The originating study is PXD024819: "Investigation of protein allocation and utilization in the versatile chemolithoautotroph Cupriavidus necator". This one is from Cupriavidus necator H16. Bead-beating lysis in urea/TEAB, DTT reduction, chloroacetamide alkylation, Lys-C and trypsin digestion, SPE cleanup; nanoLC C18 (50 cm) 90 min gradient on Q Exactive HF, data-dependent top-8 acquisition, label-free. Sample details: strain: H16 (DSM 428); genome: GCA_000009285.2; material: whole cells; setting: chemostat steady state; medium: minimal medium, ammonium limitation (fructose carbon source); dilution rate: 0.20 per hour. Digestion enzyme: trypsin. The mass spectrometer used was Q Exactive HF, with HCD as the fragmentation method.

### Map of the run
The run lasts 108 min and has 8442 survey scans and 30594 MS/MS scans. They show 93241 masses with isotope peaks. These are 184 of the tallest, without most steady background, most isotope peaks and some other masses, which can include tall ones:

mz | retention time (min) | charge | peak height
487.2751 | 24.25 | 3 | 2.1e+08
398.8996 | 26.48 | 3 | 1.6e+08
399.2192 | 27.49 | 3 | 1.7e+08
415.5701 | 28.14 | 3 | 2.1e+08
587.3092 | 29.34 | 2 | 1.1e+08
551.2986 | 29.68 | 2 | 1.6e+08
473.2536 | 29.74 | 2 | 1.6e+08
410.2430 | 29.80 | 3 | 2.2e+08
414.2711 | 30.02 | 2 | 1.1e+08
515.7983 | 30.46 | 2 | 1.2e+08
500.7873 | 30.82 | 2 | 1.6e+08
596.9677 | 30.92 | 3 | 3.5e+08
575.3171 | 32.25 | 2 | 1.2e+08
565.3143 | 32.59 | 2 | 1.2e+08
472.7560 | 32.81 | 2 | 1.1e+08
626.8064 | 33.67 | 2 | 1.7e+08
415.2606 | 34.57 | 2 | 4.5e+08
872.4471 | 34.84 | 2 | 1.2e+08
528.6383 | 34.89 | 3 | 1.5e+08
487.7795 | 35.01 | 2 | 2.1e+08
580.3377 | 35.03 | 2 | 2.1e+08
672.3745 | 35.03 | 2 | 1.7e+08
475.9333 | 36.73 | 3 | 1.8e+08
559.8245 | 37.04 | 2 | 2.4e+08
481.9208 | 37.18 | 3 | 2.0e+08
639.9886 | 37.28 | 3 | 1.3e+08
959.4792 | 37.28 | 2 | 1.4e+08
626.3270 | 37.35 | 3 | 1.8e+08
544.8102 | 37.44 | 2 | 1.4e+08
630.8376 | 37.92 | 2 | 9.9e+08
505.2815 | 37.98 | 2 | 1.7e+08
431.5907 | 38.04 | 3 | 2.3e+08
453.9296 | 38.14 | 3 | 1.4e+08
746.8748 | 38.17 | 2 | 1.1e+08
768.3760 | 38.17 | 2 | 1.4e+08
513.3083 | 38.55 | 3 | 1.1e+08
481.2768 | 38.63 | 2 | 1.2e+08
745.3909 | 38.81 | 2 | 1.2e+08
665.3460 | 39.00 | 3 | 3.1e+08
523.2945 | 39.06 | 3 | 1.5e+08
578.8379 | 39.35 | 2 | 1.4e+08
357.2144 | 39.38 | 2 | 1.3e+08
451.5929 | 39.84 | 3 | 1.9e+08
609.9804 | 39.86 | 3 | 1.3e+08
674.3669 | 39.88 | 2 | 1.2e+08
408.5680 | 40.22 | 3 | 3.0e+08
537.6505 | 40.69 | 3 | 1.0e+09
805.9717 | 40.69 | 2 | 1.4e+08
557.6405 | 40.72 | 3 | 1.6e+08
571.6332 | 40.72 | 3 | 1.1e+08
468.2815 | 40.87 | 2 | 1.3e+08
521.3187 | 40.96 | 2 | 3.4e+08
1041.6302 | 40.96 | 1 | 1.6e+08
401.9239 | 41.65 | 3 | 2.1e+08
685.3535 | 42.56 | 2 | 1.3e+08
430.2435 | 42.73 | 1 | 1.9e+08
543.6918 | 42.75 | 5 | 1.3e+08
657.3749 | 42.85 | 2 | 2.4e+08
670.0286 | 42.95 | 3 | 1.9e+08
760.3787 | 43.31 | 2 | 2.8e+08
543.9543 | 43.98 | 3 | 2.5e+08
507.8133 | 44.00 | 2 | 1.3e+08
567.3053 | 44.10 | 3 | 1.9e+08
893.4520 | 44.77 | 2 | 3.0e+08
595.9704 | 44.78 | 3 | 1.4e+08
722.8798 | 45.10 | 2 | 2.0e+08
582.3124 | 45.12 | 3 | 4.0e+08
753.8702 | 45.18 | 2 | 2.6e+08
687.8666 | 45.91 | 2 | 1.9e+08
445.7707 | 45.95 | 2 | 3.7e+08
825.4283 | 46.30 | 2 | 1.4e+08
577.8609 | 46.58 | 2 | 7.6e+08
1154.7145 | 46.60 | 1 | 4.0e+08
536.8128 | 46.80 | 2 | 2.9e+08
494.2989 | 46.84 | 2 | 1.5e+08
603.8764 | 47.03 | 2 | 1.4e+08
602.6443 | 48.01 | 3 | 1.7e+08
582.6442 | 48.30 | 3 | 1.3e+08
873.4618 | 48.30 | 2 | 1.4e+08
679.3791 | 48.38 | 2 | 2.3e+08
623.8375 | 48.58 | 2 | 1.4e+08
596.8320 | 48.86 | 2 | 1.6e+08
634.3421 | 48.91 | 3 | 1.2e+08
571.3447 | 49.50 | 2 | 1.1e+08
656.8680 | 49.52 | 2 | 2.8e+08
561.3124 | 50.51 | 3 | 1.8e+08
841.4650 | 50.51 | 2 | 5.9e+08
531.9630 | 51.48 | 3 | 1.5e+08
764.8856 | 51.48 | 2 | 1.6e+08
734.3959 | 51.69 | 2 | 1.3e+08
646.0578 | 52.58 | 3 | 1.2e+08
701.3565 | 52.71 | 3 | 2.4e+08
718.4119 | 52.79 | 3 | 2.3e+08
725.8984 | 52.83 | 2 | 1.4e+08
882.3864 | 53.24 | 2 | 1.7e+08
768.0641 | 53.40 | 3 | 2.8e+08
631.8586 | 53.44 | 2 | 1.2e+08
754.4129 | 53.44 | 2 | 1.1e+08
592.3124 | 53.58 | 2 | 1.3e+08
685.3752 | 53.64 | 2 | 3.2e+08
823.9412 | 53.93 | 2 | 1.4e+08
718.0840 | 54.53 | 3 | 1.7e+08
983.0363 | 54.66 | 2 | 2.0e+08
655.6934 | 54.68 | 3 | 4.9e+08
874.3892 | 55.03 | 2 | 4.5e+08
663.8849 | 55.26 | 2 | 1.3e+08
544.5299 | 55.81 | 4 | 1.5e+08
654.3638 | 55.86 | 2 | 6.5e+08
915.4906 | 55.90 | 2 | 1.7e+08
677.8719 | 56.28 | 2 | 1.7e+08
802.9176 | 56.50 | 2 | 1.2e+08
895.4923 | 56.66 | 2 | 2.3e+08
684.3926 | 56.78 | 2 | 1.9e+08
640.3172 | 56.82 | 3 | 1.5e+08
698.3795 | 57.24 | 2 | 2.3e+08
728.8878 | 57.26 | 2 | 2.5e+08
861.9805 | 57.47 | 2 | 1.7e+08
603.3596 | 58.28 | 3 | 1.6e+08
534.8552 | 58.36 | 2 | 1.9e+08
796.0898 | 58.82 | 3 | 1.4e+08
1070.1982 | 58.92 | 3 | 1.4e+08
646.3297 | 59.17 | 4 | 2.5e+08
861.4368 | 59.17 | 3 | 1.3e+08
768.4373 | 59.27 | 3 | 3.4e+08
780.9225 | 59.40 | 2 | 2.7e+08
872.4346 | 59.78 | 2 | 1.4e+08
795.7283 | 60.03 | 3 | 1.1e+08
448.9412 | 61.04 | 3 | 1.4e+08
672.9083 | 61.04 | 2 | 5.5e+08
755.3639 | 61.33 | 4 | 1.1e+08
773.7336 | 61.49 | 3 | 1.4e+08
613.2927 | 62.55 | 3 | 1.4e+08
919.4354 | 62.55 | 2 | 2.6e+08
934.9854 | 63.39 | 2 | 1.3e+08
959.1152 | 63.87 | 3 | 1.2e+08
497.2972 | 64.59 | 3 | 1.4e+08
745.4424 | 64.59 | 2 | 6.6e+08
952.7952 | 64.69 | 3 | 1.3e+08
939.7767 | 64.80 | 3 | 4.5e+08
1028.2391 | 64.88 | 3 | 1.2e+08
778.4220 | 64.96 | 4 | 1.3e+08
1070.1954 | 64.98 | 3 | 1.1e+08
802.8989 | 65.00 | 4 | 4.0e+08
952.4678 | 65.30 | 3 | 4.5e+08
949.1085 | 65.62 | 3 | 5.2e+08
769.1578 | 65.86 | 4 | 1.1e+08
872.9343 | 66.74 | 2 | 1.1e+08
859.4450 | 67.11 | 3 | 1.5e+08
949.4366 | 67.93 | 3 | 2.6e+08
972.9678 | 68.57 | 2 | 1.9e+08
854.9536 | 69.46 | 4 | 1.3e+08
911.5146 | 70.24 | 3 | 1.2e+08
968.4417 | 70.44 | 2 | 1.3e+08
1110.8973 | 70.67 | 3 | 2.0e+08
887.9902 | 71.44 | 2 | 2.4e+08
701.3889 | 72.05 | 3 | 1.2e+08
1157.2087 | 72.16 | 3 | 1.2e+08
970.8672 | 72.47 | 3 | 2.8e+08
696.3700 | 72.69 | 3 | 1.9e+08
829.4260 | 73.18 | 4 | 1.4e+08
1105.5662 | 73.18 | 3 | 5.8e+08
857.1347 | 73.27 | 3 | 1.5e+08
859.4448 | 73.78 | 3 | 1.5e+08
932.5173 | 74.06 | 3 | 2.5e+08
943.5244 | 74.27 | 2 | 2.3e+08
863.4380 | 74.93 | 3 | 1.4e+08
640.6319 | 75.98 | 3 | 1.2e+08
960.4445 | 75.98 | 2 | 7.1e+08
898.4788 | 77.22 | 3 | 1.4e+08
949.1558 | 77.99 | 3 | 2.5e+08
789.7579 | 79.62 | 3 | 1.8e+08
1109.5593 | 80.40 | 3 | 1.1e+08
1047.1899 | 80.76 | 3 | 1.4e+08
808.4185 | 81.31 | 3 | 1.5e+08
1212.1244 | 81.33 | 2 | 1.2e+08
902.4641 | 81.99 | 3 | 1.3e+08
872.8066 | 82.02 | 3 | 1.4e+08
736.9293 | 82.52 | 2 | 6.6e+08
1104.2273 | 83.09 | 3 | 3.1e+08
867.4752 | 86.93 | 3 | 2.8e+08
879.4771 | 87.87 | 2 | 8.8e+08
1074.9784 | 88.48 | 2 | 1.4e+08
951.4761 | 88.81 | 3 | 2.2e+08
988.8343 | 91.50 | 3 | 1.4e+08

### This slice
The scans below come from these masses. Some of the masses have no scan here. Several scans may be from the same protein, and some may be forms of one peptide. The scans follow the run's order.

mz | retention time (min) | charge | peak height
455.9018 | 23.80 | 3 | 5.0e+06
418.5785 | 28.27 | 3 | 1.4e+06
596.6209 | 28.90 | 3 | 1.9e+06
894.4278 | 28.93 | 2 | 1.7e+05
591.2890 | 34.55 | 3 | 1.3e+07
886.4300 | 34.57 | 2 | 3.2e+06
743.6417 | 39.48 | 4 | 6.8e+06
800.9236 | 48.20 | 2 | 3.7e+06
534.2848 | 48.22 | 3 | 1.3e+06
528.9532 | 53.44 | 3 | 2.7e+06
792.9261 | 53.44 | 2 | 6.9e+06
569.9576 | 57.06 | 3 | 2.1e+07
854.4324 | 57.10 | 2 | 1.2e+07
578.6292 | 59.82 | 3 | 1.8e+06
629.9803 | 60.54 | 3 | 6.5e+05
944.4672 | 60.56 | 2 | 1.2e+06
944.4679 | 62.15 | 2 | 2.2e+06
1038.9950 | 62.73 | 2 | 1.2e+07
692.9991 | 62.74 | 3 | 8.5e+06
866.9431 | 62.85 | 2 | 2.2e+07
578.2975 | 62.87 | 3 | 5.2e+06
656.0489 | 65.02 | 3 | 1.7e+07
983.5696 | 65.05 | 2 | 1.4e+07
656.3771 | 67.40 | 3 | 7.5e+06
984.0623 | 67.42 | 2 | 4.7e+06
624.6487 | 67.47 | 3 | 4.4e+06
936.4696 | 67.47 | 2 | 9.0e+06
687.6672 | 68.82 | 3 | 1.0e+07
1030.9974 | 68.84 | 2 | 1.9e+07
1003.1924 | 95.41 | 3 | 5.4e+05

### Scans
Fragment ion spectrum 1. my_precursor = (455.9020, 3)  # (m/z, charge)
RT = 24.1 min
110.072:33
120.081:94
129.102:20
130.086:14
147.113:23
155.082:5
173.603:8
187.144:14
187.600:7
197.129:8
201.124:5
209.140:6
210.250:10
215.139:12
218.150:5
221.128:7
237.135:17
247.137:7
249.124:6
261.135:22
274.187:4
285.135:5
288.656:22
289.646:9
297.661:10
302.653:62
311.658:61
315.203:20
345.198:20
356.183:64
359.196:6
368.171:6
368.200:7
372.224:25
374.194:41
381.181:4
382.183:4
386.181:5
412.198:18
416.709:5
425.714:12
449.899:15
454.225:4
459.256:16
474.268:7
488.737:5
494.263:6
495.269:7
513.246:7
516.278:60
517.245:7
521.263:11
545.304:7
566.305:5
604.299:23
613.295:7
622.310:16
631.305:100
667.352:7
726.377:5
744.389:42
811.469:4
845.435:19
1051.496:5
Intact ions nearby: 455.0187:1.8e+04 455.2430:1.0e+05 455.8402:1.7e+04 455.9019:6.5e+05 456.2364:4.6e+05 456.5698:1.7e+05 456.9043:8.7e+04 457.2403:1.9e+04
Best hit: HVHFTLDGSGPAK (firm, 99%)
Source protein: Fumarate hydratase class I (fumA, Q0K8Q6)
Annotated peaks:
  110.072 H immonium
  120.081 F immonium
  129.102 y1-H2O
  130.086 y1-NH3
  147.113 y1
  155.082 int. GP
  187.144 int. TL-CO
  187.600 b3++
  197.129 int. TL-H2O
  201.124 y2-NH3
  209.140 a2
  215.139 int. TL
  218.150 y2
  221.128 y5-H2O++
  237.135 b2
  249.124 int. FT
  261.135 b4++
  285.135 int. HF
  302.653 b5-H2O++
  311.658 b5++
  315.203 y3
  356.183 b3-H2O
  359.196 b6-H2O++
  368.171 int. HFT-H2O
  368.200 b6++
  372.224 y4
  374.194 b3
  386.181 int. HFT
  416.709 b7-H2O++
  425.714 b7++
  449.899 p-H2O+++
  454.225 b8++
  459.256 y5
  488.737 b9-H2O++
  516.278 y6
  517.245 b10-H2O++
  521.263 b4
  604.299 b5-H2O
  613.295 y7-H2O
  622.310 b5
  631.305 y7
  726.377 y8-H2O
  744.389 y8
  845.435 y9
  1051.496 b10

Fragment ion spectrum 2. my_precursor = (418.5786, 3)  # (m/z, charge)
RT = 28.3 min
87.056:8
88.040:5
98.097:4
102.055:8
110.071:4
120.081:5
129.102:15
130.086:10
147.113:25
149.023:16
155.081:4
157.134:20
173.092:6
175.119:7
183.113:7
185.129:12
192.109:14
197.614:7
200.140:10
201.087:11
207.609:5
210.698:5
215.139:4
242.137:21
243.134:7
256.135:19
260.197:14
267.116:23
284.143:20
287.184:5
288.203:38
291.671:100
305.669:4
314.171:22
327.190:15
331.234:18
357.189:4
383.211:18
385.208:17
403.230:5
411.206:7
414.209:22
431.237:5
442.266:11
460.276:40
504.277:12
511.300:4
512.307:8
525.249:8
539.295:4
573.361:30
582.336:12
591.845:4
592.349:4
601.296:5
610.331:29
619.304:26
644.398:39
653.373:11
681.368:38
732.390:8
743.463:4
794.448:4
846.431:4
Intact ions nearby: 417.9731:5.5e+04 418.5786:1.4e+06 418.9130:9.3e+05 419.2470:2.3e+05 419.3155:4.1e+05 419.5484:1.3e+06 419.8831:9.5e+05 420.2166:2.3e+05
Best hit: AERGPVAIEAIK (firm, 99%)
Source protein: Fumarate hydratase class I (fumA, Q0K8Q6)
Annotated peaks:
  102.055 E immonium
  129.102 y1-H2O
  130.086 y1-NH3
  147.113 y1
  173.092 a2
  201.087 b2
  207.609 b4++
  256.135 b5++
  260.197 y2
  287.184 y5++
  305.669 b6++
  314.171 int. AIE
  331.234 y3
  357.189 b3
  385.208 int. AIEA
  414.209 b4
  442.266 y4-H2O
  460.276 y4
  573.361 y5
  582.336 a6
  591.845 y11++
  592.349 y11++ isotope
  610.331 b6
  644.398 y6
  653.373 a7
  681.368 b7
  743.463 y7
  794.448 b8

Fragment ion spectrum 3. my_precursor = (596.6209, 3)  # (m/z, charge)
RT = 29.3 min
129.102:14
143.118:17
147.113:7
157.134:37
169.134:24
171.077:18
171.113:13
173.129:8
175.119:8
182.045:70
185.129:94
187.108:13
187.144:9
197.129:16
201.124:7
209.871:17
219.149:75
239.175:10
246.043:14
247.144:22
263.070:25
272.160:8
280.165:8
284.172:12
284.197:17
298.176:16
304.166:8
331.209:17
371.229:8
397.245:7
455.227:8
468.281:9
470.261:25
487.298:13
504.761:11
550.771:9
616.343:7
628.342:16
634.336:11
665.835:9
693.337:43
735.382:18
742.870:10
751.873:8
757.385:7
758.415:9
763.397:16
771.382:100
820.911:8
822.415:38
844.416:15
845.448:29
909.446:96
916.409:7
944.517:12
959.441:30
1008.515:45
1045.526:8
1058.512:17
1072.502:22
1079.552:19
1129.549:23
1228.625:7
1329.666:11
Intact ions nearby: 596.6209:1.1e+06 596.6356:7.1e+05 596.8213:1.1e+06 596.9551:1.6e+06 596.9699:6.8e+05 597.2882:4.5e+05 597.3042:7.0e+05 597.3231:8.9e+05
Best hit: DM(+15.99)PVTVAVDSEGTSVHK (good, 90%)
Source protein: Fumarate hydratase class I (fumA, Q0K8Q6)
Annotated peaks:
  129.102 y1-H2O
  147.113 y1
  263.070 b2
  284.172 y2
  628.342 y6
  757.385 y7
  763.397 y15++
  844.416 y8
  959.441 y9
  1058.512 y10
  1129.549 y11
  1228.625 y12
  1329.666 y13
Probably mixed in: IAVSSTM(+15.99)GVGVR [z=2] - y1 175.119, b2 185.129, b3 284.197, y3 331.209, b4 371.229, y5 487.298, y6 634.336, y7 735.382, y8 822.415, y9 909.446, y10 1008.515, y11 1079.552

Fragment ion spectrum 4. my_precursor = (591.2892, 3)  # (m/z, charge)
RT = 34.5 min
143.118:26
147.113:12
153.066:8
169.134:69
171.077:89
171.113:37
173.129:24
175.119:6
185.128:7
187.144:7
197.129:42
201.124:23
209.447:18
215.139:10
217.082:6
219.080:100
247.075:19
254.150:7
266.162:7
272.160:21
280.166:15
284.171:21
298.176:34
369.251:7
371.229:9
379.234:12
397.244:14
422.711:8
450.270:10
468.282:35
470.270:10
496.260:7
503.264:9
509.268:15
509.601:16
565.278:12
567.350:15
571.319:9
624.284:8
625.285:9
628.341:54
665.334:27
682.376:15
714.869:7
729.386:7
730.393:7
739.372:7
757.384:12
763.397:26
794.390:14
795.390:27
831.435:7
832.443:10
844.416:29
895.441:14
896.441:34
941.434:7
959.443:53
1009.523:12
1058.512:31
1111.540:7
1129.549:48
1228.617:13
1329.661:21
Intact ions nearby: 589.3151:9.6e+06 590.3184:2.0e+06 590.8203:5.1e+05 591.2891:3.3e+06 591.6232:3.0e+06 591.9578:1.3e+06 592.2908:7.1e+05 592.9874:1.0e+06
Relative to scan 3, the neutral mass is about 16.00 Da lighter. The peaks in common include scan 3's y7, y8, y9, y10, y11, y12, y13 and y15++. Moved by the same mass: scan 3's b2 to 247.075.
Best hit: DMPVTVAVDSEGTSVHK (firm, 99%)
Source protein: Fumarate hydratase class I (fumA, Q0K8Q6)
Annotated peaks:
  143.118 int. VA-CO
  147.113 y1
  169.134 int. PV-CO
  171.113 int. VA
  173.129 int. VT-CO
  197.129 int. PV
  201.124 int. VT
  217.082 int. SE
  219.080 a2
  247.075 b2
  254.150 int. TVA-H2O
  266.162 y2-H2O
  272.160 int. TVA
  280.166 int. PVT-H2O
  284.171 y2
  298.176 int. PVT
  371.229 int. VTVA
  397.244 int. PVTV
  422.711 y8++
  468.282 int. PVTVA
  470.270 y4
  509.268 y15+++
  509.601 y15+++ isotope
  565.278 y11++
  567.350 int. PVTVAV
  571.319 y5
  628.341 y6
  665.334 y13++
  714.869 y14++
  739.372 y7-H2O
  757.384 y7
  763.397 y15++
  844.416 y8
  941.434 y9-H2O
  959.443 y9
  1058.512 y10
  1111.540 y11-H2O
  1129.549 y11
  1228.617 y12
  1329.661 y13

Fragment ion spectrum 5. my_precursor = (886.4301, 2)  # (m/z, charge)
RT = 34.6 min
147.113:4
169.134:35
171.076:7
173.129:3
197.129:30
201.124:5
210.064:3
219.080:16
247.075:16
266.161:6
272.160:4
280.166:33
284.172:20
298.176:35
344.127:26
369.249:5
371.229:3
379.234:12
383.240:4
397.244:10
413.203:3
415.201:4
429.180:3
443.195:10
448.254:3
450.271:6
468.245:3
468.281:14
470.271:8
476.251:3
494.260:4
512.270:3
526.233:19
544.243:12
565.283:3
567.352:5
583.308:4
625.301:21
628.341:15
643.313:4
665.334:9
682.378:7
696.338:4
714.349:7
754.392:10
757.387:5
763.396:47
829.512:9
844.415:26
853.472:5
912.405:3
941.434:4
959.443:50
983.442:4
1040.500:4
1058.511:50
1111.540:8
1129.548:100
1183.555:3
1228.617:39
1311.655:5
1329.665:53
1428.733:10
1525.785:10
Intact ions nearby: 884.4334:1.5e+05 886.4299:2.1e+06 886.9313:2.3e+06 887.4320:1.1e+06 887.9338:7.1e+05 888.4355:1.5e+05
The same neutral mass as scan 4, at another charge and at about the same time. The peaks in common include that scan's y9, y10, y11, y11++, y12, y13, y13++ and y15++.
Best hit: DMPVTVAVDSEGTSVHK (firm, 99%)
Source protein: Fumarate hydratase class I (fumA, Q0K8Q6)
Annotated peaks:
  147.113 y1
  169.134 int. PV-CO
  173.129 int. VT-CO
  197.129 int. PV
  201.124 int. VT
  219.080 a2
  247.075 b2
  266.161 y2-H2O
  272.160 int. TVA
  280.166 int. PVT-H2O
  284.172 y2
  298.176 int. PVT
  344.127 b3
  371.229 int. VTVA
  383.240 y3
  397.244 int. PVTV
  415.201 a4
  443.195 b4
  468.281 int. PVTVA
  470.271 y4
  526.233 b5-H2O
  544.243 b5
  565.283 y11++
  567.352 int. PVTVAV
  625.301 b6-H2O
  628.341 y6
  643.313 b6
  665.334 y13++
  696.338 b7-H2O
  714.349 b7
  754.392 y15-H2O++
  757.387 y7
  763.396 y15++
  844.415 y8
  941.434 y9-H2O
  959.443 y9
  1040.500 y10-H2O
  1058.511 y10
  1111.540 y11-H2O
  1129.548 y11
  1228.617 y12
  1311.655 y13-H2O
  1329.665 y13
  1428.733 y14
  1525.785 y15

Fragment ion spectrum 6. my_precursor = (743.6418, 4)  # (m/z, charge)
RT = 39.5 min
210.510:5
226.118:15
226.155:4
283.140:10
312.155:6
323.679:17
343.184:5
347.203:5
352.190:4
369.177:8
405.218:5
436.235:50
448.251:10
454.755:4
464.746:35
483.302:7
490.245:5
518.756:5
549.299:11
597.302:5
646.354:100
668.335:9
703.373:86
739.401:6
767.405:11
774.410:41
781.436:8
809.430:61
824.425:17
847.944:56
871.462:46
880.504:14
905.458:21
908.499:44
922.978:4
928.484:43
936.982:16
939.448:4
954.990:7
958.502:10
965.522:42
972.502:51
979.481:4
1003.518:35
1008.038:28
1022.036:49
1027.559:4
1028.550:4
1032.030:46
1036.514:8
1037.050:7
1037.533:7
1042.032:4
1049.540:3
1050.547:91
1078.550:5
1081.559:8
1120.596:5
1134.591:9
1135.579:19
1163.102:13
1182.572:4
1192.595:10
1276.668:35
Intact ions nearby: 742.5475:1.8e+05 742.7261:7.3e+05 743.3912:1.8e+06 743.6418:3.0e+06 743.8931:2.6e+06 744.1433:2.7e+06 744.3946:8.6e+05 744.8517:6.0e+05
Best hit: NRVIYYVGPVDPVRDEAVGPAGPTTATR with an M+1 precursor (firm, 99%)
Source protein: Fumarate hydratase class I (fumA, Q0K8Q6)
Annotated peaks:
  226.118 int. GPA
  283.140 int. GPAG
  312.155 int. PVD
  323.679 y6++
  343.184 y7-H2O++
  347.203 y3
  352.190 y7++
  369.177 int. GPVD
  405.218 b6++
  436.235 y9++
  448.251 y4
  454.755 b7++
  464.746 y10++
  483.302 b4
  549.299 y5
  597.302 int. PVRDE
  646.354 y6
  668.335 int. PVRDEA
  703.373 y7
  774.410 y8
  781.436 a6
  809.430 b6
  847.944 y17++
  871.462 y9
  880.504 a7
  905.458 y18++
  908.499 b7
  928.484 y10
  936.982 b16++
  954.990 y19++
  965.522 b8
  972.502 b17++
  1003.518 y20++
  1022.036 b18++
  1027.559 y11
  1032.030 y21++
  1042.032 b19-NH3++
  1050.547 b19++
  1081.559 y22++
  1134.591 b21++
  1163.102 b22++
  1276.668 b11

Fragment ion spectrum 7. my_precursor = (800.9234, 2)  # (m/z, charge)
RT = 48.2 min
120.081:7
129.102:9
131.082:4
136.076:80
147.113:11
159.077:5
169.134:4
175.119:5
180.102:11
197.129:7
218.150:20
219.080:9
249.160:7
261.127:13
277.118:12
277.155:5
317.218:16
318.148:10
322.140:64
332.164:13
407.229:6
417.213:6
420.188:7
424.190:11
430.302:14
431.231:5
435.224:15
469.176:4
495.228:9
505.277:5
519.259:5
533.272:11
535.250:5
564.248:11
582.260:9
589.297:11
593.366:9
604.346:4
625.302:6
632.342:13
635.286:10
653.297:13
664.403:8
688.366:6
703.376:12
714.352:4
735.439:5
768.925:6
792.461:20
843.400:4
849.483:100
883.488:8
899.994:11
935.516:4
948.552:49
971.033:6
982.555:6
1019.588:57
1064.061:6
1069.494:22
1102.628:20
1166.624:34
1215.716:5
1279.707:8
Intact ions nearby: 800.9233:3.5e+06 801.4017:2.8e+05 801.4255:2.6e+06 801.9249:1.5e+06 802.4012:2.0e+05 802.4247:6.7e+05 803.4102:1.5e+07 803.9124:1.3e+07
Best hit: SAYLM(+15.99)AVGGAAYLVAK (firm, 99%)
Source protein: Fumarate hydratase class I (fumA, Q0K8Q6)
Annotated peaks:
  129.102 y1-H2O
  131.082 a2
  136.076 Y immonium
  147.113 y1
  159.077 b2
  218.150 y2
  219.080 int. M(+15.99)A
  249.160 int. YL-CO
  261.127 int. LM(+15.99)
  277.155 int. YL
  317.218 y3
  318.148 int. M(+15.99)AV
  322.140 b3
  332.164 int. LM(+15.99)A
  407.229 a4
  417.213 b4-H2O
  424.190 int. YLM(+15.99)
  430.302 y4
  431.231 int. LM(+15.99)AV
  435.224 b4
  495.228 int. AYLM(+15.99)
  564.248 b5-H2O
  582.260 b5
  589.297 b6-CH4SO
  593.366 y5
  625.302 a6
  635.286 b6-H2O
  653.297 b6
  664.403 y6
  688.366 b7-CH4SO
  735.439 y7
  768.925 p-CH4SO++
  792.461 y8
  849.483 y9
  948.552 y10
  1019.588 y11
  1102.628 y12-CH4SO
  1166.624 y12
  1215.716 y13-CH4SO
  1279.707 y13

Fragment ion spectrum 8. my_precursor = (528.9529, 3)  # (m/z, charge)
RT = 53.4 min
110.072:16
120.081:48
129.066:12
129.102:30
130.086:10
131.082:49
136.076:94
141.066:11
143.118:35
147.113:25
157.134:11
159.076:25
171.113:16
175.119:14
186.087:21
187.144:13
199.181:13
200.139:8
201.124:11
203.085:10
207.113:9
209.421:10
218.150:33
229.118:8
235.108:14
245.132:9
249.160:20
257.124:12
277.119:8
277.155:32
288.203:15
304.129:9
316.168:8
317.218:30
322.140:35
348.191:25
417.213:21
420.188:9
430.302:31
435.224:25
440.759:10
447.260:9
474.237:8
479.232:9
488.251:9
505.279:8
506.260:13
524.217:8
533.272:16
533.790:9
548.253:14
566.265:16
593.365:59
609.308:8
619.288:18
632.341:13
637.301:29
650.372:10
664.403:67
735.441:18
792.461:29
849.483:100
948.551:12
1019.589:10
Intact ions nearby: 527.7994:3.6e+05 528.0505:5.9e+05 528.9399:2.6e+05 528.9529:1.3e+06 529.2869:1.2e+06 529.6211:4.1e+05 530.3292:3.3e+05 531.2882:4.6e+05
Compared with scan 7, the neutral mass is about 16.00 Da lighter. Shared peaks include that scan's y4, y5, y6, y7, y8, y9, y10 and y11. Shifted by that mass: that scan's b5 to 566.265, b6 to 637.301.
Best hit: SAYLMAVGGAAYLVAK (firm, 99%)
Source protein: Fumarate hydratase class I (fumA, Q0K8Q6)
Annotated peaks:
  129.066 int. GA
  129.102 y1-H2O
  130.086 y1-NH3
  131.082 a2
  136.076 Y immonium
  141.066 b2-H2O
  143.118 int. AV-CO
  147.113 y1
  159.076 b2
  171.113 int. AV
  186.087 int. GGA
  200.139 y2-H2O
  201.124 y2-NH3
  203.085 int. MA
  207.113 int. AY-CO
  218.150 y2
  235.108 int. AY
  245.132 int. LM
  249.160 int. YL-CO
  257.124 int. GGAA
  277.155 int. YL
  304.129 b3-H2O
  316.168 int. LMA
  317.218 y3
  322.140 b3
  348.191 int. AYL
  417.213 b4-H2O
  430.302 y4
  435.224 b4
  447.260 int. AYLV
  479.232 int. AYLM
  548.253 b5-H2O
  566.265 b5
  593.365 y5
  609.308 a6
  619.288 b6-H2O
  637.301 b6
  664.403 y6
  735.441 y7
  792.461 y8
  849.483 y9
  948.551 y10
  1019.589 y11

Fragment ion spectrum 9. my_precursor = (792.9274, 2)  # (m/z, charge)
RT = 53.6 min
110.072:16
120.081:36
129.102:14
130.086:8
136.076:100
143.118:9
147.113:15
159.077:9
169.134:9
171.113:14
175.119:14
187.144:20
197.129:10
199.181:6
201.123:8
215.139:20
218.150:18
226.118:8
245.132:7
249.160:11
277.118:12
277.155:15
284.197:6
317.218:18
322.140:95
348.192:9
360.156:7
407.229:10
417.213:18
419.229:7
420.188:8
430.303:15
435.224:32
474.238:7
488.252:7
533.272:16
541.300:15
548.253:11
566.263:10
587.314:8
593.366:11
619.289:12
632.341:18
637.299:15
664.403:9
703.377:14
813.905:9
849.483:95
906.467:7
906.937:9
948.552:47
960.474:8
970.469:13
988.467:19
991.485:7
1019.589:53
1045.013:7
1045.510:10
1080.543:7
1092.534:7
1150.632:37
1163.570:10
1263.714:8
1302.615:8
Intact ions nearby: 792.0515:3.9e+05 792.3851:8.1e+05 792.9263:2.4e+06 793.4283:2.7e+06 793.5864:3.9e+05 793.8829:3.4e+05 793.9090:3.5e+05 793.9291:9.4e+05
Same neutral mass as scan 8, at another charge and at about the same time. Recurring here: that scan's y2, y3, y4, y5, y6, y9, y10 and y11.
Best hit: SAYLMAVGGAAYLVAK (firm, 99%)
Source protein: Fumarate hydratase class I (fumA, Q0K8Q6)
Annotated peaks:
  129.102 y1-H2O
  130.086 y1-NH3
  136.076 Y immonium
  143.118 int. AV-CO
  147.113 y1
  159.077 b2
  171.113 int. AV
  201.123 y2-NH3
  218.150 y2
  245.132 int. LM
  249.160 int. YL-CO
  277.155 int. YL
  284.197 int. LVA
  317.218 y3
  322.140 b3
  348.192 int. AYL
  407.229 a4
  417.213 b4-H2O
  419.229 int. AAYL
  430.303 y4
  435.224 b4
  548.253 b5-H2O
  566.263 b5
  593.366 y5
  619.289 b6-H2O
  637.299 b6
  664.403 y6
  849.483 y9
  948.552 y10
  1019.589 y11
  1150.632 y12
  1263.714 y13

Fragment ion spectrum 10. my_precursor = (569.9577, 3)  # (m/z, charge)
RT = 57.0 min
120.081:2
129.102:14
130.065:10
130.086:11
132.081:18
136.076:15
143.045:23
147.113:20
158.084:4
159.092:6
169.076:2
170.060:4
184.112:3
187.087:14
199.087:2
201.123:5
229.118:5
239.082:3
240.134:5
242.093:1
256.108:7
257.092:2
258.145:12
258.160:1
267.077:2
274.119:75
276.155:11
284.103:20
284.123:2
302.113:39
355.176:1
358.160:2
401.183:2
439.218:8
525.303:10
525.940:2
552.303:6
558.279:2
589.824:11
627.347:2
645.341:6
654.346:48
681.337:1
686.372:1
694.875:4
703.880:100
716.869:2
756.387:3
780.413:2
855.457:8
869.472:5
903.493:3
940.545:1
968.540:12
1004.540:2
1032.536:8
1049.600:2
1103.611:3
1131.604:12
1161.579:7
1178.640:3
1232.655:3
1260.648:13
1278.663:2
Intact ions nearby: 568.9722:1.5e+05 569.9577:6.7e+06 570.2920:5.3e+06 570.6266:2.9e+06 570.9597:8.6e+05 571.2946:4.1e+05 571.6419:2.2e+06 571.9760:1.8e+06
Best hit: DWVEELRVELYEK (firm, 99%)
Source protein: Fumarate hydratase class I (fumA, Q0K8Q6)
Annotated peaks:
  129.102 y1-H2O
  130.086 y1-NH3
  136.076 Y immonium
  147.113 y1
  159.092 W immonium
  201.123 int. VE-CO
  229.118 int. VE
  258.145 y2-H2O
  274.119 a2
  276.155 y2
  284.103 b2-H2O
  302.113 b2
  358.160 int. VEE
  401.183 b3
  439.218 y3
  525.303 y8++
  552.303 y4
  589.824 y9++
  645.341 y10-H2O++
  654.346 y10++
  694.875 y11-H2O++
  703.880 y11++
  780.413 y6
  1049.600 y8
  1178.640 y9

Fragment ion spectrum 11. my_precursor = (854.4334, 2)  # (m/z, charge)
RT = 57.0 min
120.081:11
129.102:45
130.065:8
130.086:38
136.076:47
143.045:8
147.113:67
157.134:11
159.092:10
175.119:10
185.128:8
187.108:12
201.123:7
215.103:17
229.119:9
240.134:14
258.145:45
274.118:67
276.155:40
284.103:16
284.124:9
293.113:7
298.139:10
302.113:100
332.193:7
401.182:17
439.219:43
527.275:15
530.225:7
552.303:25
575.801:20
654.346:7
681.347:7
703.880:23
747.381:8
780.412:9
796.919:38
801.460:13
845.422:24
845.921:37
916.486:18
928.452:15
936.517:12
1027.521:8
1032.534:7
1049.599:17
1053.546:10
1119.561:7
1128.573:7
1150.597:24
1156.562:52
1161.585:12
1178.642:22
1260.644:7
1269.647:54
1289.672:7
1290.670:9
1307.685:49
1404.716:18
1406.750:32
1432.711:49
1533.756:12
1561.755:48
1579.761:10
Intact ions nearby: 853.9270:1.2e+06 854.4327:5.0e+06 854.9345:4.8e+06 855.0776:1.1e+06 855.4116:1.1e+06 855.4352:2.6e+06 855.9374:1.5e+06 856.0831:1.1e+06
Same neutral mass as scan 10, in a different charge state and at about the same time. Shared peaks include that scan's y2, y3, y4, y6, y8, y9, y10++ and y11++.
Best hit: DWVEELRVELYEK (firm, 99%)
Source protein: Fumarate hydratase class I (fumA, Q0K8Q6)
Annotated peaks:
  129.102 y1-H2O
  130.086 y1-NH3
  136.076 Y immonium
  147.113 y1
  159.092 W immonium
  201.123 int. VE-CO
  229.119 int. VE
  258.145 y2-H2O
  274.118 a2
  276.155 y2
  284.103 b2-H2O
  293.113 int. YE
  302.113 b2
  401.182 b3
  439.219 y3
  530.225 b4
  552.303 y4
  654.346 y10++
  681.347 y5
  703.880 y11++
  780.412 y6
  796.919 y12++
  845.422 p-H2O++
  845.921 p-NH3++
  928.452 b7
  936.517 y7
  1027.521 b8
  1049.599 y8
  1128.573 a9
  1156.562 b9
  1178.642 y9
  1269.647 b10
  1289.672 y10-H2O
  1290.670 y10-H2O isotope
  1307.685 y10
  1404.716 a11
  1406.750 y11
  1432.711 b11
  1533.756 a12
  1561.755 b12

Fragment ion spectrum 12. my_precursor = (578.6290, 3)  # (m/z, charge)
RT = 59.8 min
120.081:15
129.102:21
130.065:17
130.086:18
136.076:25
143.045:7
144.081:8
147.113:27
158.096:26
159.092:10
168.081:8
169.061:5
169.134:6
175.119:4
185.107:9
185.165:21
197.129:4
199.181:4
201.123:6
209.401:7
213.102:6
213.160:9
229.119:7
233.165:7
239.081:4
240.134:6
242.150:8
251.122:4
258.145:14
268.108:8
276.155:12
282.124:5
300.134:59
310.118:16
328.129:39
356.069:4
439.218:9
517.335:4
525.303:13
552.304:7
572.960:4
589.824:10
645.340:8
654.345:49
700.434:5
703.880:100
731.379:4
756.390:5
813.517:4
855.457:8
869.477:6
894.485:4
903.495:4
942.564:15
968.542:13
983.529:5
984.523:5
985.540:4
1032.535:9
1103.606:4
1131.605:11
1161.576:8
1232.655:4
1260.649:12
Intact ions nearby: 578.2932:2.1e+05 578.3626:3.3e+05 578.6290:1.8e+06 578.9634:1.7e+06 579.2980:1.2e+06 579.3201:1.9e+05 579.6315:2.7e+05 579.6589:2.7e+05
Against scan 11, this peptide measures about 26.01 Da heavier. Shared peaks include scan 11's y1, y2, y3, y4, y10++ and y11++. Shifted by that mass: that scan's b2 to 328.129.
Best hit: (+26.02)-DWVEELRVELYEK (fair, 80%); else something else (speculative, 20%)
Source protein: Fumarate hydratase class I (fumA, Q0K8Q6), if the peptide is right
Annotated peaks:
  129.102 y1-H2O
  130.086 y1-NH3
  136.076 Y immonium
  147.113 y1
  159.092 W immonium
  201.123 int. VE-CO
  229.119 int. VE
  258.145 y2-H2O
  276.155 y2
  300.134 a2
  310.118 b2-H2O
  328.129 b2
  439.218 y3
  525.303 y8++
  552.304 y4
  589.824 y9++
  645.340 y10-H2O++
  654.345 y10++
  703.880 y11++

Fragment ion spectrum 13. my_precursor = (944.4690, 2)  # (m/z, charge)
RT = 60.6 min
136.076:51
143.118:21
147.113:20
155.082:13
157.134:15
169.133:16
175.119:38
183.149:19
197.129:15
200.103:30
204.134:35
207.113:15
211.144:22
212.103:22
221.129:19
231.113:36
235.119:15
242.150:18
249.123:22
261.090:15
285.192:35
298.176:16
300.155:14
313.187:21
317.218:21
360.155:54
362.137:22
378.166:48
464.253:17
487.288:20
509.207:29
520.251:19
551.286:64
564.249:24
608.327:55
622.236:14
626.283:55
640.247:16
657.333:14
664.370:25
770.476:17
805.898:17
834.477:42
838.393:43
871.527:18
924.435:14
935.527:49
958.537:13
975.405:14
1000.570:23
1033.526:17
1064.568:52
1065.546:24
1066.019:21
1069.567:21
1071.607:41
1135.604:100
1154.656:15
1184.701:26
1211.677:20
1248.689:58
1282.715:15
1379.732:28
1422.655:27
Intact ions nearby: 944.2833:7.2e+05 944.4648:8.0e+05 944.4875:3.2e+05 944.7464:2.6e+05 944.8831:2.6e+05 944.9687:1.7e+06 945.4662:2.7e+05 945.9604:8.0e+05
Best hit: FTEMMLAETGLISM(+15.99)IGK (firm, 99%)
Source protein: Fumarate hydratase class I (fumA, Q0K8Q6)
Annotated peaks:
  147.113 y1
  204.134 y2
  221.129 a2
  231.113 b2-H2O
  249.123 b2
  261.090 int. EM
  317.218 y3
  360.155 b3-H2O
  362.137 int. TEM
  378.166 b3
  464.253 y4
  487.288 y5-CH4SO
  509.207 b4
  551.286 y5
  622.236 b5-H2O
  640.247 b5
  664.370 y6
  770.476 y8-CH4SO
  834.477 y8
  871.527 y9-CH4SO
  935.527 y9
  1000.570 y10-CH4SO
  1064.568 y10
  1071.607 y11-CH4SO
  1135.604 y11
  1248.689 y12
  1379.732 y13

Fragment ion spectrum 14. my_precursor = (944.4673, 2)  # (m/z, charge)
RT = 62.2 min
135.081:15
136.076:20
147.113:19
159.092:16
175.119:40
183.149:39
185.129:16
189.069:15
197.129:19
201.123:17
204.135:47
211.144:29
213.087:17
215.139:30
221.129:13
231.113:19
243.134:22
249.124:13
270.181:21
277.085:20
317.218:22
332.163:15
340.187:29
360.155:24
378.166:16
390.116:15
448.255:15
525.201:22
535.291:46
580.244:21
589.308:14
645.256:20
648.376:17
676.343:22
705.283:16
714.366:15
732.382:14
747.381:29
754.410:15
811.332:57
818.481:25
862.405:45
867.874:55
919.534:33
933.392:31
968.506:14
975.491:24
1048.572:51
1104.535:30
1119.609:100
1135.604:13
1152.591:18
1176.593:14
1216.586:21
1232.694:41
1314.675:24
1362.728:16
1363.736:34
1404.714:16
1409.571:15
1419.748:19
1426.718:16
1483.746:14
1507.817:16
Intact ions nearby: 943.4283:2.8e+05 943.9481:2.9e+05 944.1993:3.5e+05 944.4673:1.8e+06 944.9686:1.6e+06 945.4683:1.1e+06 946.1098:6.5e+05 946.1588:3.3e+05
The same precursor as scan 13, but 2 min later. A modification may sit on another residue here, which would move the fragments between the two sites. The peaks in common include that scan's b2, b3, y1, y2 and y3.
Best hit: FTEM(+15.99)MLAETGLISMIGK (firm, 98%)
Source protein: Fumarate hydratase class I (fumA, Q0K8Q6)
Annotated peaks:
  147.113 y1
  185.129 int. LA
  201.123 int. IS
  204.135 y2
  221.129 a2
  231.113 b2-H2O
  249.124 b2
  277.085 int. EM(+15.99)
  317.218 y3
  332.163 int. ISM
  360.155 b3-H2O
  378.166 b3
  448.255 y4
  525.201 b4
  535.291 y5
  648.376 y6
  747.381 y14-NH3++
  818.481 y8
  919.534 y9
  1048.572 y10
  1119.609 y11
  1232.694 y12
  1363.736 y13

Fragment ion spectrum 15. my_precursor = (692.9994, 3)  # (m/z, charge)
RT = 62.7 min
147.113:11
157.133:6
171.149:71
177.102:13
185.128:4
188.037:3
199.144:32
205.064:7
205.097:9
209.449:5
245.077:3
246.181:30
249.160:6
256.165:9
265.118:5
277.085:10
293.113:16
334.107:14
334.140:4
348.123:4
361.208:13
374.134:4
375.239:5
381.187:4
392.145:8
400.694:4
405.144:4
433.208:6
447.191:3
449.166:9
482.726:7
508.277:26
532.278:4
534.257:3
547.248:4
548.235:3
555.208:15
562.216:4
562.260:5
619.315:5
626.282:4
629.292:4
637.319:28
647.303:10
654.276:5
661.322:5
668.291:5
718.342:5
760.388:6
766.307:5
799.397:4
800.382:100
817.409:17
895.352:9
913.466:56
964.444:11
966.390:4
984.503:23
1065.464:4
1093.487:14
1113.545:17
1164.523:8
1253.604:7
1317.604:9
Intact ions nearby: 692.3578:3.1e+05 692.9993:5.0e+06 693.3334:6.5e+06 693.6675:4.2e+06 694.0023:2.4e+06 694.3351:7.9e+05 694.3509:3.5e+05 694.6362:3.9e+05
Best hit: VVGFEDLGM(+15.99)EAIYEFDVK (firm, 99%)
Source protein: Fumarate hydratase class I (fumA, Q0K8Q6)
Annotated peaks:
  147.113 y1
  157.133 int. AI-CO
  171.149 a2
  177.102 int. GF-CO
  185.128 int. AI
  199.144 b2
  205.064 int. GM(+15.99)
  205.097 int. GF
  245.077 int. ED
  246.181 y2
  256.165 b3
  265.118 int. YE-CO
  277.085 int. M(+15.99)E
  293.113 int. YE
  334.107 int. GM(+15.99)E
  334.140 int. GFE
  348.123 int. M(+15.99)EA
  361.208 y3
  374.134 int. FED-H2O
  392.145 int. FED
  400.694 y6++
  405.144 int. GM(+15.99)EA
  433.208 int. VGFE
  447.191 int. LGM(+15.99)E
  449.166 int. GFED
  508.277 y4
  532.278 b5
  555.208 int. YEFD
  629.292 b6-H2O
  637.319 y5
  647.303 b6
  760.388 b7
  799.397 b8-H2O
  800.382 y6
  817.409 b8
  913.466 y7
  964.444 b9
  984.503 y8
  1093.487 b10
  1113.545 y9
  1164.523 b11
  1253.604 y11-CH4SO
  1317.604 y11

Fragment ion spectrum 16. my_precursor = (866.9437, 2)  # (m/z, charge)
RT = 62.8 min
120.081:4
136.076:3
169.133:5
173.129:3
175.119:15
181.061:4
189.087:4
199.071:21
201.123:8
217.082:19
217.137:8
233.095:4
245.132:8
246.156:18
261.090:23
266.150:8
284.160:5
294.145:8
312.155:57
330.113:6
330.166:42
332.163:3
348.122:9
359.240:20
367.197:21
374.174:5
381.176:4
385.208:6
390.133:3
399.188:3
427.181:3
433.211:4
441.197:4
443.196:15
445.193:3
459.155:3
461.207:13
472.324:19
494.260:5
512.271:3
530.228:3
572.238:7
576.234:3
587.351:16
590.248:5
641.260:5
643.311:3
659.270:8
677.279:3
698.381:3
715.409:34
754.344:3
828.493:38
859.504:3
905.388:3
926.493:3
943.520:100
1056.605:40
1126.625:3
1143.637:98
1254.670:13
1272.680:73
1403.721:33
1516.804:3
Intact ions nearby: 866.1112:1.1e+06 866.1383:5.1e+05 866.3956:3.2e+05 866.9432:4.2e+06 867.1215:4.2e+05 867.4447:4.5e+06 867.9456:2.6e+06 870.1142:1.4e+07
Best hit: ESLMESIDIQDIIAR (firm, 99%)
Source protein: Fumarate hydratase class I (fumA, Q0K8Q6)
Annotated peaks:
  173.129 int. SL-CO
  175.119 y1
  189.087 a2
  199.071 b2-H2O
  201.123 int. SL
  217.082 b2
  217.137 int. LM-CO
  233.095 int. ME-CO
  245.132 int. LM
  246.156 y2
  261.090 int. ME
  312.155 b3-H2O
  330.113 int. MES-H2O
  330.166 b3
  332.163 int. SLM
  348.122 int. MES
  359.240 y3
  374.174 int. LME
  433.211 a4
  443.196 b4-H2O
  445.193 int. ESID
  461.207 b4
  472.324 y4
  572.238 b5-H2O
  587.351 y5
  590.248 b5
  659.270 b6-H2O
  677.279 b6
  698.381 y6-NH3
  715.409 y6
  828.493 y7
  905.388 b8
  926.493 y8-NH3
  943.520 y8
  1056.605 y9
  1143.637 y10
  1254.670 y11-H2O
  1272.680 y11
  1403.721 y12
  1516.804 y13

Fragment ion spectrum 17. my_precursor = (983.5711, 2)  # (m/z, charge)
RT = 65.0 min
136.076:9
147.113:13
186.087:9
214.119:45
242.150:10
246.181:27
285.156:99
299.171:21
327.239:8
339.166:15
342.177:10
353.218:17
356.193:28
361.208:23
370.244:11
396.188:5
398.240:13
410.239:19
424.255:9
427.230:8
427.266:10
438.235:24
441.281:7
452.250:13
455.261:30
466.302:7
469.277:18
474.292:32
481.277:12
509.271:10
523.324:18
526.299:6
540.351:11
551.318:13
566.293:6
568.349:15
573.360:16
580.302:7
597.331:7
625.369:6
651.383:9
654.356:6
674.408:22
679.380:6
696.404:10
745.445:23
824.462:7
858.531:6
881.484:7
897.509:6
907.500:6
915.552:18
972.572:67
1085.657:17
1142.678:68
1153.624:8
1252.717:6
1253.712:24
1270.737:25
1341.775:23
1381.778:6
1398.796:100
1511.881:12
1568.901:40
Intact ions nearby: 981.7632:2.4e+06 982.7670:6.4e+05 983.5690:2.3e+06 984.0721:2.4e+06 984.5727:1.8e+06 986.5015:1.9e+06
Best hit: VNALGIGAQGLGGLATVLDVK (firm, 99%)
Source protein: Fumarate hydratase class I (fumA, Q0K8Q6)
Annotated peaks:
  147.113 y1
  186.087 int. NA
  214.119 b2
  242.150 int. ALG
  246.181 y2
  285.156 b3
  299.171 int. NAL
  356.193 int. NALG
  361.208 y3
  370.244 a4
  398.240 b4
  427.266 a5
  438.235 b5-NH3
  455.261 b5
  474.292 y4
  540.351 a6
  551.318 b6-NH3
  568.349 b6
  573.360 y5
  625.369 b7
  674.408 y6
  679.380 b8-NH3
  696.404 b8
  745.445 y7
  824.462 b9
  858.531 y8
  881.484 b10
  915.552 y9
  972.572 y10
  1085.657 y11
  1142.678 y12
  1252.717 y13-H2O
  1253.712 y13-NH3
  1270.737 y13
  1341.775 y14
  1381.778 y15-NH3
  1398.796 y15
  1511.881 y16
  1568.901 y17

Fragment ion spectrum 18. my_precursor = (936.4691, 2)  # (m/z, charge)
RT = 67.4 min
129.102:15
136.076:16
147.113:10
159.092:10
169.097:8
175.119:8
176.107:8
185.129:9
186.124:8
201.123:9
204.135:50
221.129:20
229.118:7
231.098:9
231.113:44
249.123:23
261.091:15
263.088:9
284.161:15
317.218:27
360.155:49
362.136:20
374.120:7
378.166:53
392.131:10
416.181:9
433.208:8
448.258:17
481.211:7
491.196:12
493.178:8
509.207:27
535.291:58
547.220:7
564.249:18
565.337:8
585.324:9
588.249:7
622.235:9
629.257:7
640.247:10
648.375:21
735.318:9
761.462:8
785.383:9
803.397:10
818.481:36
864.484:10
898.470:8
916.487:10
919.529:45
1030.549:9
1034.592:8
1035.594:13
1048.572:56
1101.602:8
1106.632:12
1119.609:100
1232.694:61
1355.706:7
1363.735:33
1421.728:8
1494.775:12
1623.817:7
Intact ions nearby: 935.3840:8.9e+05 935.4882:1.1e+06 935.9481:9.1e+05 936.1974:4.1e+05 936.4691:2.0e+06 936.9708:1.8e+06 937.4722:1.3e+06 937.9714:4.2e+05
Against scan 14, the neutral mass is about 16.00 Da lighter. The peaks in common include that scan's y5, y6, y8, y9, y10, y11, y12 and y13. Shifted by that mass: that scan's b4 to 509.207.
Best hit: FTEMMLAETGLISMIGK (firm, 99%)
Source protein: Fumarate hydratase class I (fumA, Q0K8Q6)
Annotated peaks:
  129.102 y1-H2O
  147.113 y1
  185.129 int. LA
  186.124 y2-H2O
  201.123 int. IS
  204.135 y2
  221.129 a2
  231.098 int. TE
  231.113 b2-H2O
  249.123 b2
  261.091 int. EM
  263.088 int. MM
  317.218 y3
  360.155 b3-H2O
  362.136 int. TEM
  374.120 int. EMM-H2O
  378.166 b3
  392.131 int. EMM
  448.258 y4
  481.211 a4
  491.196 b4-H2O
  493.178 int. TEMM
  509.207 b4
  535.291 y5
  622.235 b5-H2O
  640.247 b5
  648.375 y6
  735.318 b6-H2O
  761.462 y7
  818.481 y8
  919.529 y9
  1048.572 y10
  1101.602 y11-H2O
  1119.609 y11
  1232.694 y12
  1363.735 y13
  1494.775 y14
  1623.817 y15

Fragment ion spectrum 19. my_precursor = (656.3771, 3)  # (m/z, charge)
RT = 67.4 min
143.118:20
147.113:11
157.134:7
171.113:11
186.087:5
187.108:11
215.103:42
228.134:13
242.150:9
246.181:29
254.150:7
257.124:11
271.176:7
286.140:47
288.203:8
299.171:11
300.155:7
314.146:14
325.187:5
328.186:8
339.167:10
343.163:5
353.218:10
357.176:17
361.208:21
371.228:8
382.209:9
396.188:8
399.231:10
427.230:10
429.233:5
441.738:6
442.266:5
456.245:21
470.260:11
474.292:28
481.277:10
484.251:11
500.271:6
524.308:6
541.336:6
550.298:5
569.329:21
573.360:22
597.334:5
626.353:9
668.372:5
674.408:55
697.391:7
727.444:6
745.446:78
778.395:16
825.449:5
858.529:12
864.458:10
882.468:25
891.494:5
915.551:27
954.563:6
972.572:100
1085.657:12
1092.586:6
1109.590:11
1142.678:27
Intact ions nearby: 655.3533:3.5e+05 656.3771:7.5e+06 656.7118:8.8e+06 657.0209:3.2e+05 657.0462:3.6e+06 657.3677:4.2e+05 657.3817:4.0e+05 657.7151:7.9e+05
Against scan 17, this peptide measures about 0.98 Da heavier. The peaks in common include scan 17's y5, y6, y7, y8, y9, y10, y11 and y12. Shifted by that mass: that scan's b2 to 215.103, b3 to 286.140, b5 to 456.245, b6 to 569.329, b7 to 626.353.
Best hit: VN(+0.98)ALGIGAQGLGGLATVLDVK (good, 95%)
Source protein: Fumarate hydratase class I (fumA, Q0K8Q6)
Annotated peaks:
  143.118 int. LG-CO
  147.113 y1
  171.113 int. LG
  186.087 int. QG
  187.108 a2
  215.103 b2
  228.134 int. GIG
  242.150 int. ALG
  246.181 y2
  257.124 int. GAQ
  286.140 b3
  299.171 int. QGL
  300.155 int. N(+0.98)AL
  314.146 int. GAQG
  328.186 int. VLD
  357.176 int. N(+0.98)ALG
  361.208 y3
  429.233 int. TVLD
  456.245 b5
  474.292 y4
  541.336 a6
  569.329 b6
  573.360 y5
  626.353 b7
  674.408 y6
  697.391 b8
  745.446 y7
  825.449 b9
  858.529 y8
  864.458 b10-H2O
  882.468 b10
  915.551 y9
  954.563 y10-H2O
  972.572 y10
  1085.657 y11
  1109.590 b13
  1142.678 y12

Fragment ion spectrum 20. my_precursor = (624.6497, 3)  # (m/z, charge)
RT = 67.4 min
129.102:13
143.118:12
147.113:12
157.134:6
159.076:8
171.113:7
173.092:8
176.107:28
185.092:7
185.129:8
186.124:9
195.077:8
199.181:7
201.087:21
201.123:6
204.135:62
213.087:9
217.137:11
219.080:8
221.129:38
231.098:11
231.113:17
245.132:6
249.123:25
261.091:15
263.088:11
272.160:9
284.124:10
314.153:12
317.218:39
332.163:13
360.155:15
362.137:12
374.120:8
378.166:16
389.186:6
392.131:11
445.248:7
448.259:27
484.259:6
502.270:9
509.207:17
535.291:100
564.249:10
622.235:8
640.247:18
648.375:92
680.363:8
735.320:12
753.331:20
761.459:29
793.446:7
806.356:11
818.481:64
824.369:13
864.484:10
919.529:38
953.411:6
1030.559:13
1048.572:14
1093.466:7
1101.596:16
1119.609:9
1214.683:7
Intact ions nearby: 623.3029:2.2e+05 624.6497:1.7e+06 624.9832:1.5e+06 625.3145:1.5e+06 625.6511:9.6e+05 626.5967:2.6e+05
The same neutral mass as scan 18, at another charge and at about the same time. The peaks in common include scan 18's y4, y5, y6, y7, y8, y9, y10 and y11.
Best hit: FTEMMLAETGLISMIGK (firm, 99%)
Source protein: Fumarate hydratase class I (fumA, Q0K8Q6)
Annotated peaks:
  129.102 y1-H2O
  143.118 int. GL-CO
  147.113 y1
  157.134 int. LA-CO
  159.076 int. TG
  171.113 int. GL
  173.092 int. AE-CO
  185.129 int. LA
  186.124 y2-H2O
  201.087 int. AE
  201.123 int. IS
  204.135 y2
  213.087 int. TE-H2O
  217.137 int. ML-CO
  219.080 int. SM
  221.129 a2
  231.098 int. TE
  231.113 b2-H2O
  245.132 int. ML
  249.123 b2
  261.091 int. EM
  263.088 int. MM
  272.160 int. TGL
  314.153 int. ISM-H2O
  317.218 y3
  332.163 int. ISM
  360.155 b3-H2O
  362.137 int. TEM
  374.120 int. EMM-H2O
  378.166 b3
  389.186 int. SMIG
  392.131 int. EMM
  445.248 int. LISM
  448.259 y4
  509.207 b4
  535.291 y5
  622.235 b5-H2O
  640.247 b5
  648.375 y6
  735.320 b6-H2O
  753.331 b6
  761.459 y7
  806.356 b7-H2O
  818.481 y8
  824.369 b7
  919.529 y9
  953.411 b8
  1030.559 y10-H2O
  1048.572 y10
  1093.466 b10-H2O
  1101.596 y11-H2O
  1119.609 y11
  1214.683 y12-H2O

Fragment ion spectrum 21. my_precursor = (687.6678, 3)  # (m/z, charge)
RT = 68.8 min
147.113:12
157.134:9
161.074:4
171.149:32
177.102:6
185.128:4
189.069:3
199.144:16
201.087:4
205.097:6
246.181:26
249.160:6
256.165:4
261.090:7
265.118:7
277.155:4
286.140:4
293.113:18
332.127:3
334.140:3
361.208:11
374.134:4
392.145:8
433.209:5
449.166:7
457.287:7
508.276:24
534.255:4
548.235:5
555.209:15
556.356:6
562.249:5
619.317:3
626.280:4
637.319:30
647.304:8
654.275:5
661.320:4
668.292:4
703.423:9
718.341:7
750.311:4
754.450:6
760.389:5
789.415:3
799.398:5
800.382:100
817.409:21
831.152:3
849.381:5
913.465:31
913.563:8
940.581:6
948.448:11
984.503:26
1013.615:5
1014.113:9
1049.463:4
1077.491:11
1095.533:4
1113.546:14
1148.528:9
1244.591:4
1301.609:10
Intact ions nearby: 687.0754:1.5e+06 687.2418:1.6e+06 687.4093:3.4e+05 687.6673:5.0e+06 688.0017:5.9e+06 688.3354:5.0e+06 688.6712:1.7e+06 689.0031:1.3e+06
Against scan 15, the neutral mass is about 15.99 Da lighter. Recurring here: that scan's y2, y3, y4, y5, y6, y7, y8 and y9. Shifted by that mass: scan 15's b9 to 948.448, b10 to 1077.491, b11 to 1148.528, y11 to 1301.609.
Best hit: VVGFEDLGMEAIYEFDVK (firm, 99%)
Source protein: Fumarate hydratase class I (fumA, Q0K8Q6)
Annotated peaks:
  147.113 y1
  157.134 int. AI-CO
  161.074 int. GM-CO
  171.149 a2
  177.102 int. GF-CO
  185.128 int. AI
  189.069 int. GM
  199.144 b2
  201.087 int. EA
  205.097 int. GF
  246.181 y2
  249.160 int. IY-CO
  256.165 b3
  261.090 int. ME
  265.118 int. YE-CO
  277.155 int. IY
  286.140 int. DLG
  293.113 int. YE
  332.127 int. MEA
  334.140 int. GFE
  361.208 y3
  374.134 int. FED-H2O
  392.145 int. FED
  433.209 int. VGFE
  449.166 int. GFED
  508.276 y4
  555.209 int. YEFD
  637.319 y5
  647.304 b6
  760.389 b7
  789.415 a8
  799.398 b8-H2O
  800.382 y6
  817.409 b8
  913.465 y7
  948.448 b9
  984.503 y8
  1077.491 b10
  1095.533 y9-H2O
  1113.546 y9
  1148.528 b11
  1244.591 y10
  1301.609 y11

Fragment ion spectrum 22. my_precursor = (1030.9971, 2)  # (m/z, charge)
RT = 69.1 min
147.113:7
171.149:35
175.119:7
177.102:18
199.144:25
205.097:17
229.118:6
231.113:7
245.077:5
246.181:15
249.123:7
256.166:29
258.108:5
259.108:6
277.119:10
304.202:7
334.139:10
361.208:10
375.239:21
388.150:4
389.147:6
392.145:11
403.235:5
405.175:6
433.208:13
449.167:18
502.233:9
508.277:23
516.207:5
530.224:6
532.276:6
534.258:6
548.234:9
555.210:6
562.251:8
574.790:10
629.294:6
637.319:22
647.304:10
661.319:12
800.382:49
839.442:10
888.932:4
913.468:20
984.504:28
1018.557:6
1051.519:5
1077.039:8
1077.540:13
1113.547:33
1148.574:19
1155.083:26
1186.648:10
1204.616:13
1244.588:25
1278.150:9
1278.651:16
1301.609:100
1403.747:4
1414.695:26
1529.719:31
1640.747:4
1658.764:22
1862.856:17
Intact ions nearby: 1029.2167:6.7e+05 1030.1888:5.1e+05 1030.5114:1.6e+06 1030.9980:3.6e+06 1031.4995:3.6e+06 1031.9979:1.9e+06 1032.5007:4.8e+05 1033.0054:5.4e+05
Same neutral mass as scan 21, at another charge and at about the same time. Recurring here: scan 21's y4, y5, y6, y7, y8, y9, y10 and y11.
Best hit: VVGFEDLGMEAIYEFDVK (firm, 99%)
Source protein: Fumarate hydratase class I (fumA, Q0K8Q6)
Annotated peaks:
  147.113 y1
  171.149 a2
  177.102 int. GF-CO
  199.144 b2
  205.097 int. GF
  229.118 int. DL
  245.077 int. ED
  246.181 y2
  249.123 int. FE-CO
  256.166 b3
  259.108 int. FE-H2O
  277.119 int. FE
  334.139 int. GFE
  361.208 y3
  375.239 a4
  389.147 int. GMEA
  392.145 int. FED
  403.235 b4
  433.208 int. VGFE
  449.167 int. GFED
  508.277 y4
  532.276 b5
  555.210 int. YEFD
  629.294 b6-H2O
  637.319 y5
  647.304 b6
  800.382 y6
  913.468 y7
  984.504 y8
  1113.547 y9
  1244.588 y10
  1301.609 y11
  1414.695 y12
  1529.719 y13
  1640.747 y14-H2O
  1658.764 y14
  1862.856 y16

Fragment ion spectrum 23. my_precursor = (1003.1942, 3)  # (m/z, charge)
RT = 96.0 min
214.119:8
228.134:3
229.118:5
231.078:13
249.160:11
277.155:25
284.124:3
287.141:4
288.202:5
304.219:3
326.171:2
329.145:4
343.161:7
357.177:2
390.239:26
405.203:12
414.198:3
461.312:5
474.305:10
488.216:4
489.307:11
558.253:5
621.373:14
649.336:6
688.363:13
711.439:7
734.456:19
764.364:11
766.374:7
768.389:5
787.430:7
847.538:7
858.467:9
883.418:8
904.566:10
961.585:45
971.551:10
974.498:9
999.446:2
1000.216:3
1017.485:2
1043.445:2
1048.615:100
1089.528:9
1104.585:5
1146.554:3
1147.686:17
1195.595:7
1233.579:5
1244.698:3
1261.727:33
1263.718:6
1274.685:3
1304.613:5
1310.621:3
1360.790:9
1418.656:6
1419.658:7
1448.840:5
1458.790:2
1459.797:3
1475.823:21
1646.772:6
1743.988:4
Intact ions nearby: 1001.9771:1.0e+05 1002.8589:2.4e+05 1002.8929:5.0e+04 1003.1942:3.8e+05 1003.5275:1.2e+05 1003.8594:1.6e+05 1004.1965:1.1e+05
Best hit: no confident match

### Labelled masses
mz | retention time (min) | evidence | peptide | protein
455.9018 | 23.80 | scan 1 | HVHFTLDGSGPAK | fumA
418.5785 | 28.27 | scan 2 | AERGPVAIEAIK | fumA
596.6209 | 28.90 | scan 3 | DM(+15.99)PVTVAVDSEGTSVHK | fumA
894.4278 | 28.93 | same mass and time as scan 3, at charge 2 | DM(+15.99)PVTVAVDSEGTSVHK | fumA
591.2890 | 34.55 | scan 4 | DMPVTVAVDSEGTSVHK | fumA
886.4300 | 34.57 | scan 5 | DMPVTVAVDSEGTSVHK | fumA
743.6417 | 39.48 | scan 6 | NRVIYYVGPVDPVRDEAVGPAGPTTATR with an M+1 precursor | fumA
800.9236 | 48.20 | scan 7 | SAYLM(+15.99)AVGGAAYLVAK | fumA
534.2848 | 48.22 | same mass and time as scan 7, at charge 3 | SAYLM(+15.99)AVGGAAYLVAK | fumA
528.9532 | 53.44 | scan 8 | SAYLMAVGGAAYLVAK | fumA
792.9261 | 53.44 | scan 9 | SAYLMAVGGAAYLVAK | fumA
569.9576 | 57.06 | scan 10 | DWVEELRVELYEK | fumA
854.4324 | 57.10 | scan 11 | DWVEELRVELYEK | fumA
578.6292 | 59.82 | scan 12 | (+26.02)-DWVEELRVELYEK (uncertain) | fumA, if the peptide is right
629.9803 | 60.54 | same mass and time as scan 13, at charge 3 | FTEMMLAETGLISM(+15.99)IGK | fumA
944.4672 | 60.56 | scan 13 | FTEMMLAETGLISM(+15.99)IGK | fumA
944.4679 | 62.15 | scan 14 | FTEM(+15.99)MLAETGLISMIGK | fumA
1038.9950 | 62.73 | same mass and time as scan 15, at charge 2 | VVGFEDLGM(+15.99)EAIYEFDVK | fumA
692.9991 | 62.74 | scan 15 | VVGFEDLGM(+15.99)EAIYEFDVK | fumA
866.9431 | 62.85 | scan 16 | ESLMESIDIQDIIAR | fumA
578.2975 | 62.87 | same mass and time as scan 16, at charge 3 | ESLMESIDIQDIIAR | fumA
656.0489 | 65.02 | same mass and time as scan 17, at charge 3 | VNALGIGAQGLGGLATVLDVK | fumA
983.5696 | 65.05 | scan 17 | VNALGIGAQGLGGLATVLDVK | fumA
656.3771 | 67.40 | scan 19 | VN(+0.98)ALGIGAQGLGGLATVLDVK | fumA
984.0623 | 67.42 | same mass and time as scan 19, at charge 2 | VN(+0.98)ALGIGAQGLGGLATVLDVK | fumA
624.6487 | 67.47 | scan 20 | FTEMMLAETGLISMIGK | fumA
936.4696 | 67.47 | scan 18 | FTEMMLAETGLISMIGK | fumA
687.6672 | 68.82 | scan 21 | VVGFEDLGMEAIYEFDVK | fumA
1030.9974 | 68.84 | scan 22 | VVGFEDLGMEAIYEFDVK | fumA
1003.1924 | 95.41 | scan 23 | unlabelled | -

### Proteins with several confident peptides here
- Scans 1, 2, 3, 4, 5, 6, 7, 8, 9, 10, 11, 13, 14, 15, 16, 17, 18, 19, 20, 21 and 22: 10 peptides of Fumarate hydratase class I (fumA, Q0K8Q6). These scans cover residues 207-221, 225-258, 282-294, 370-397, 401-429, 433-448 and 455-489 of its 507 residues. Scan 12 may belong here too.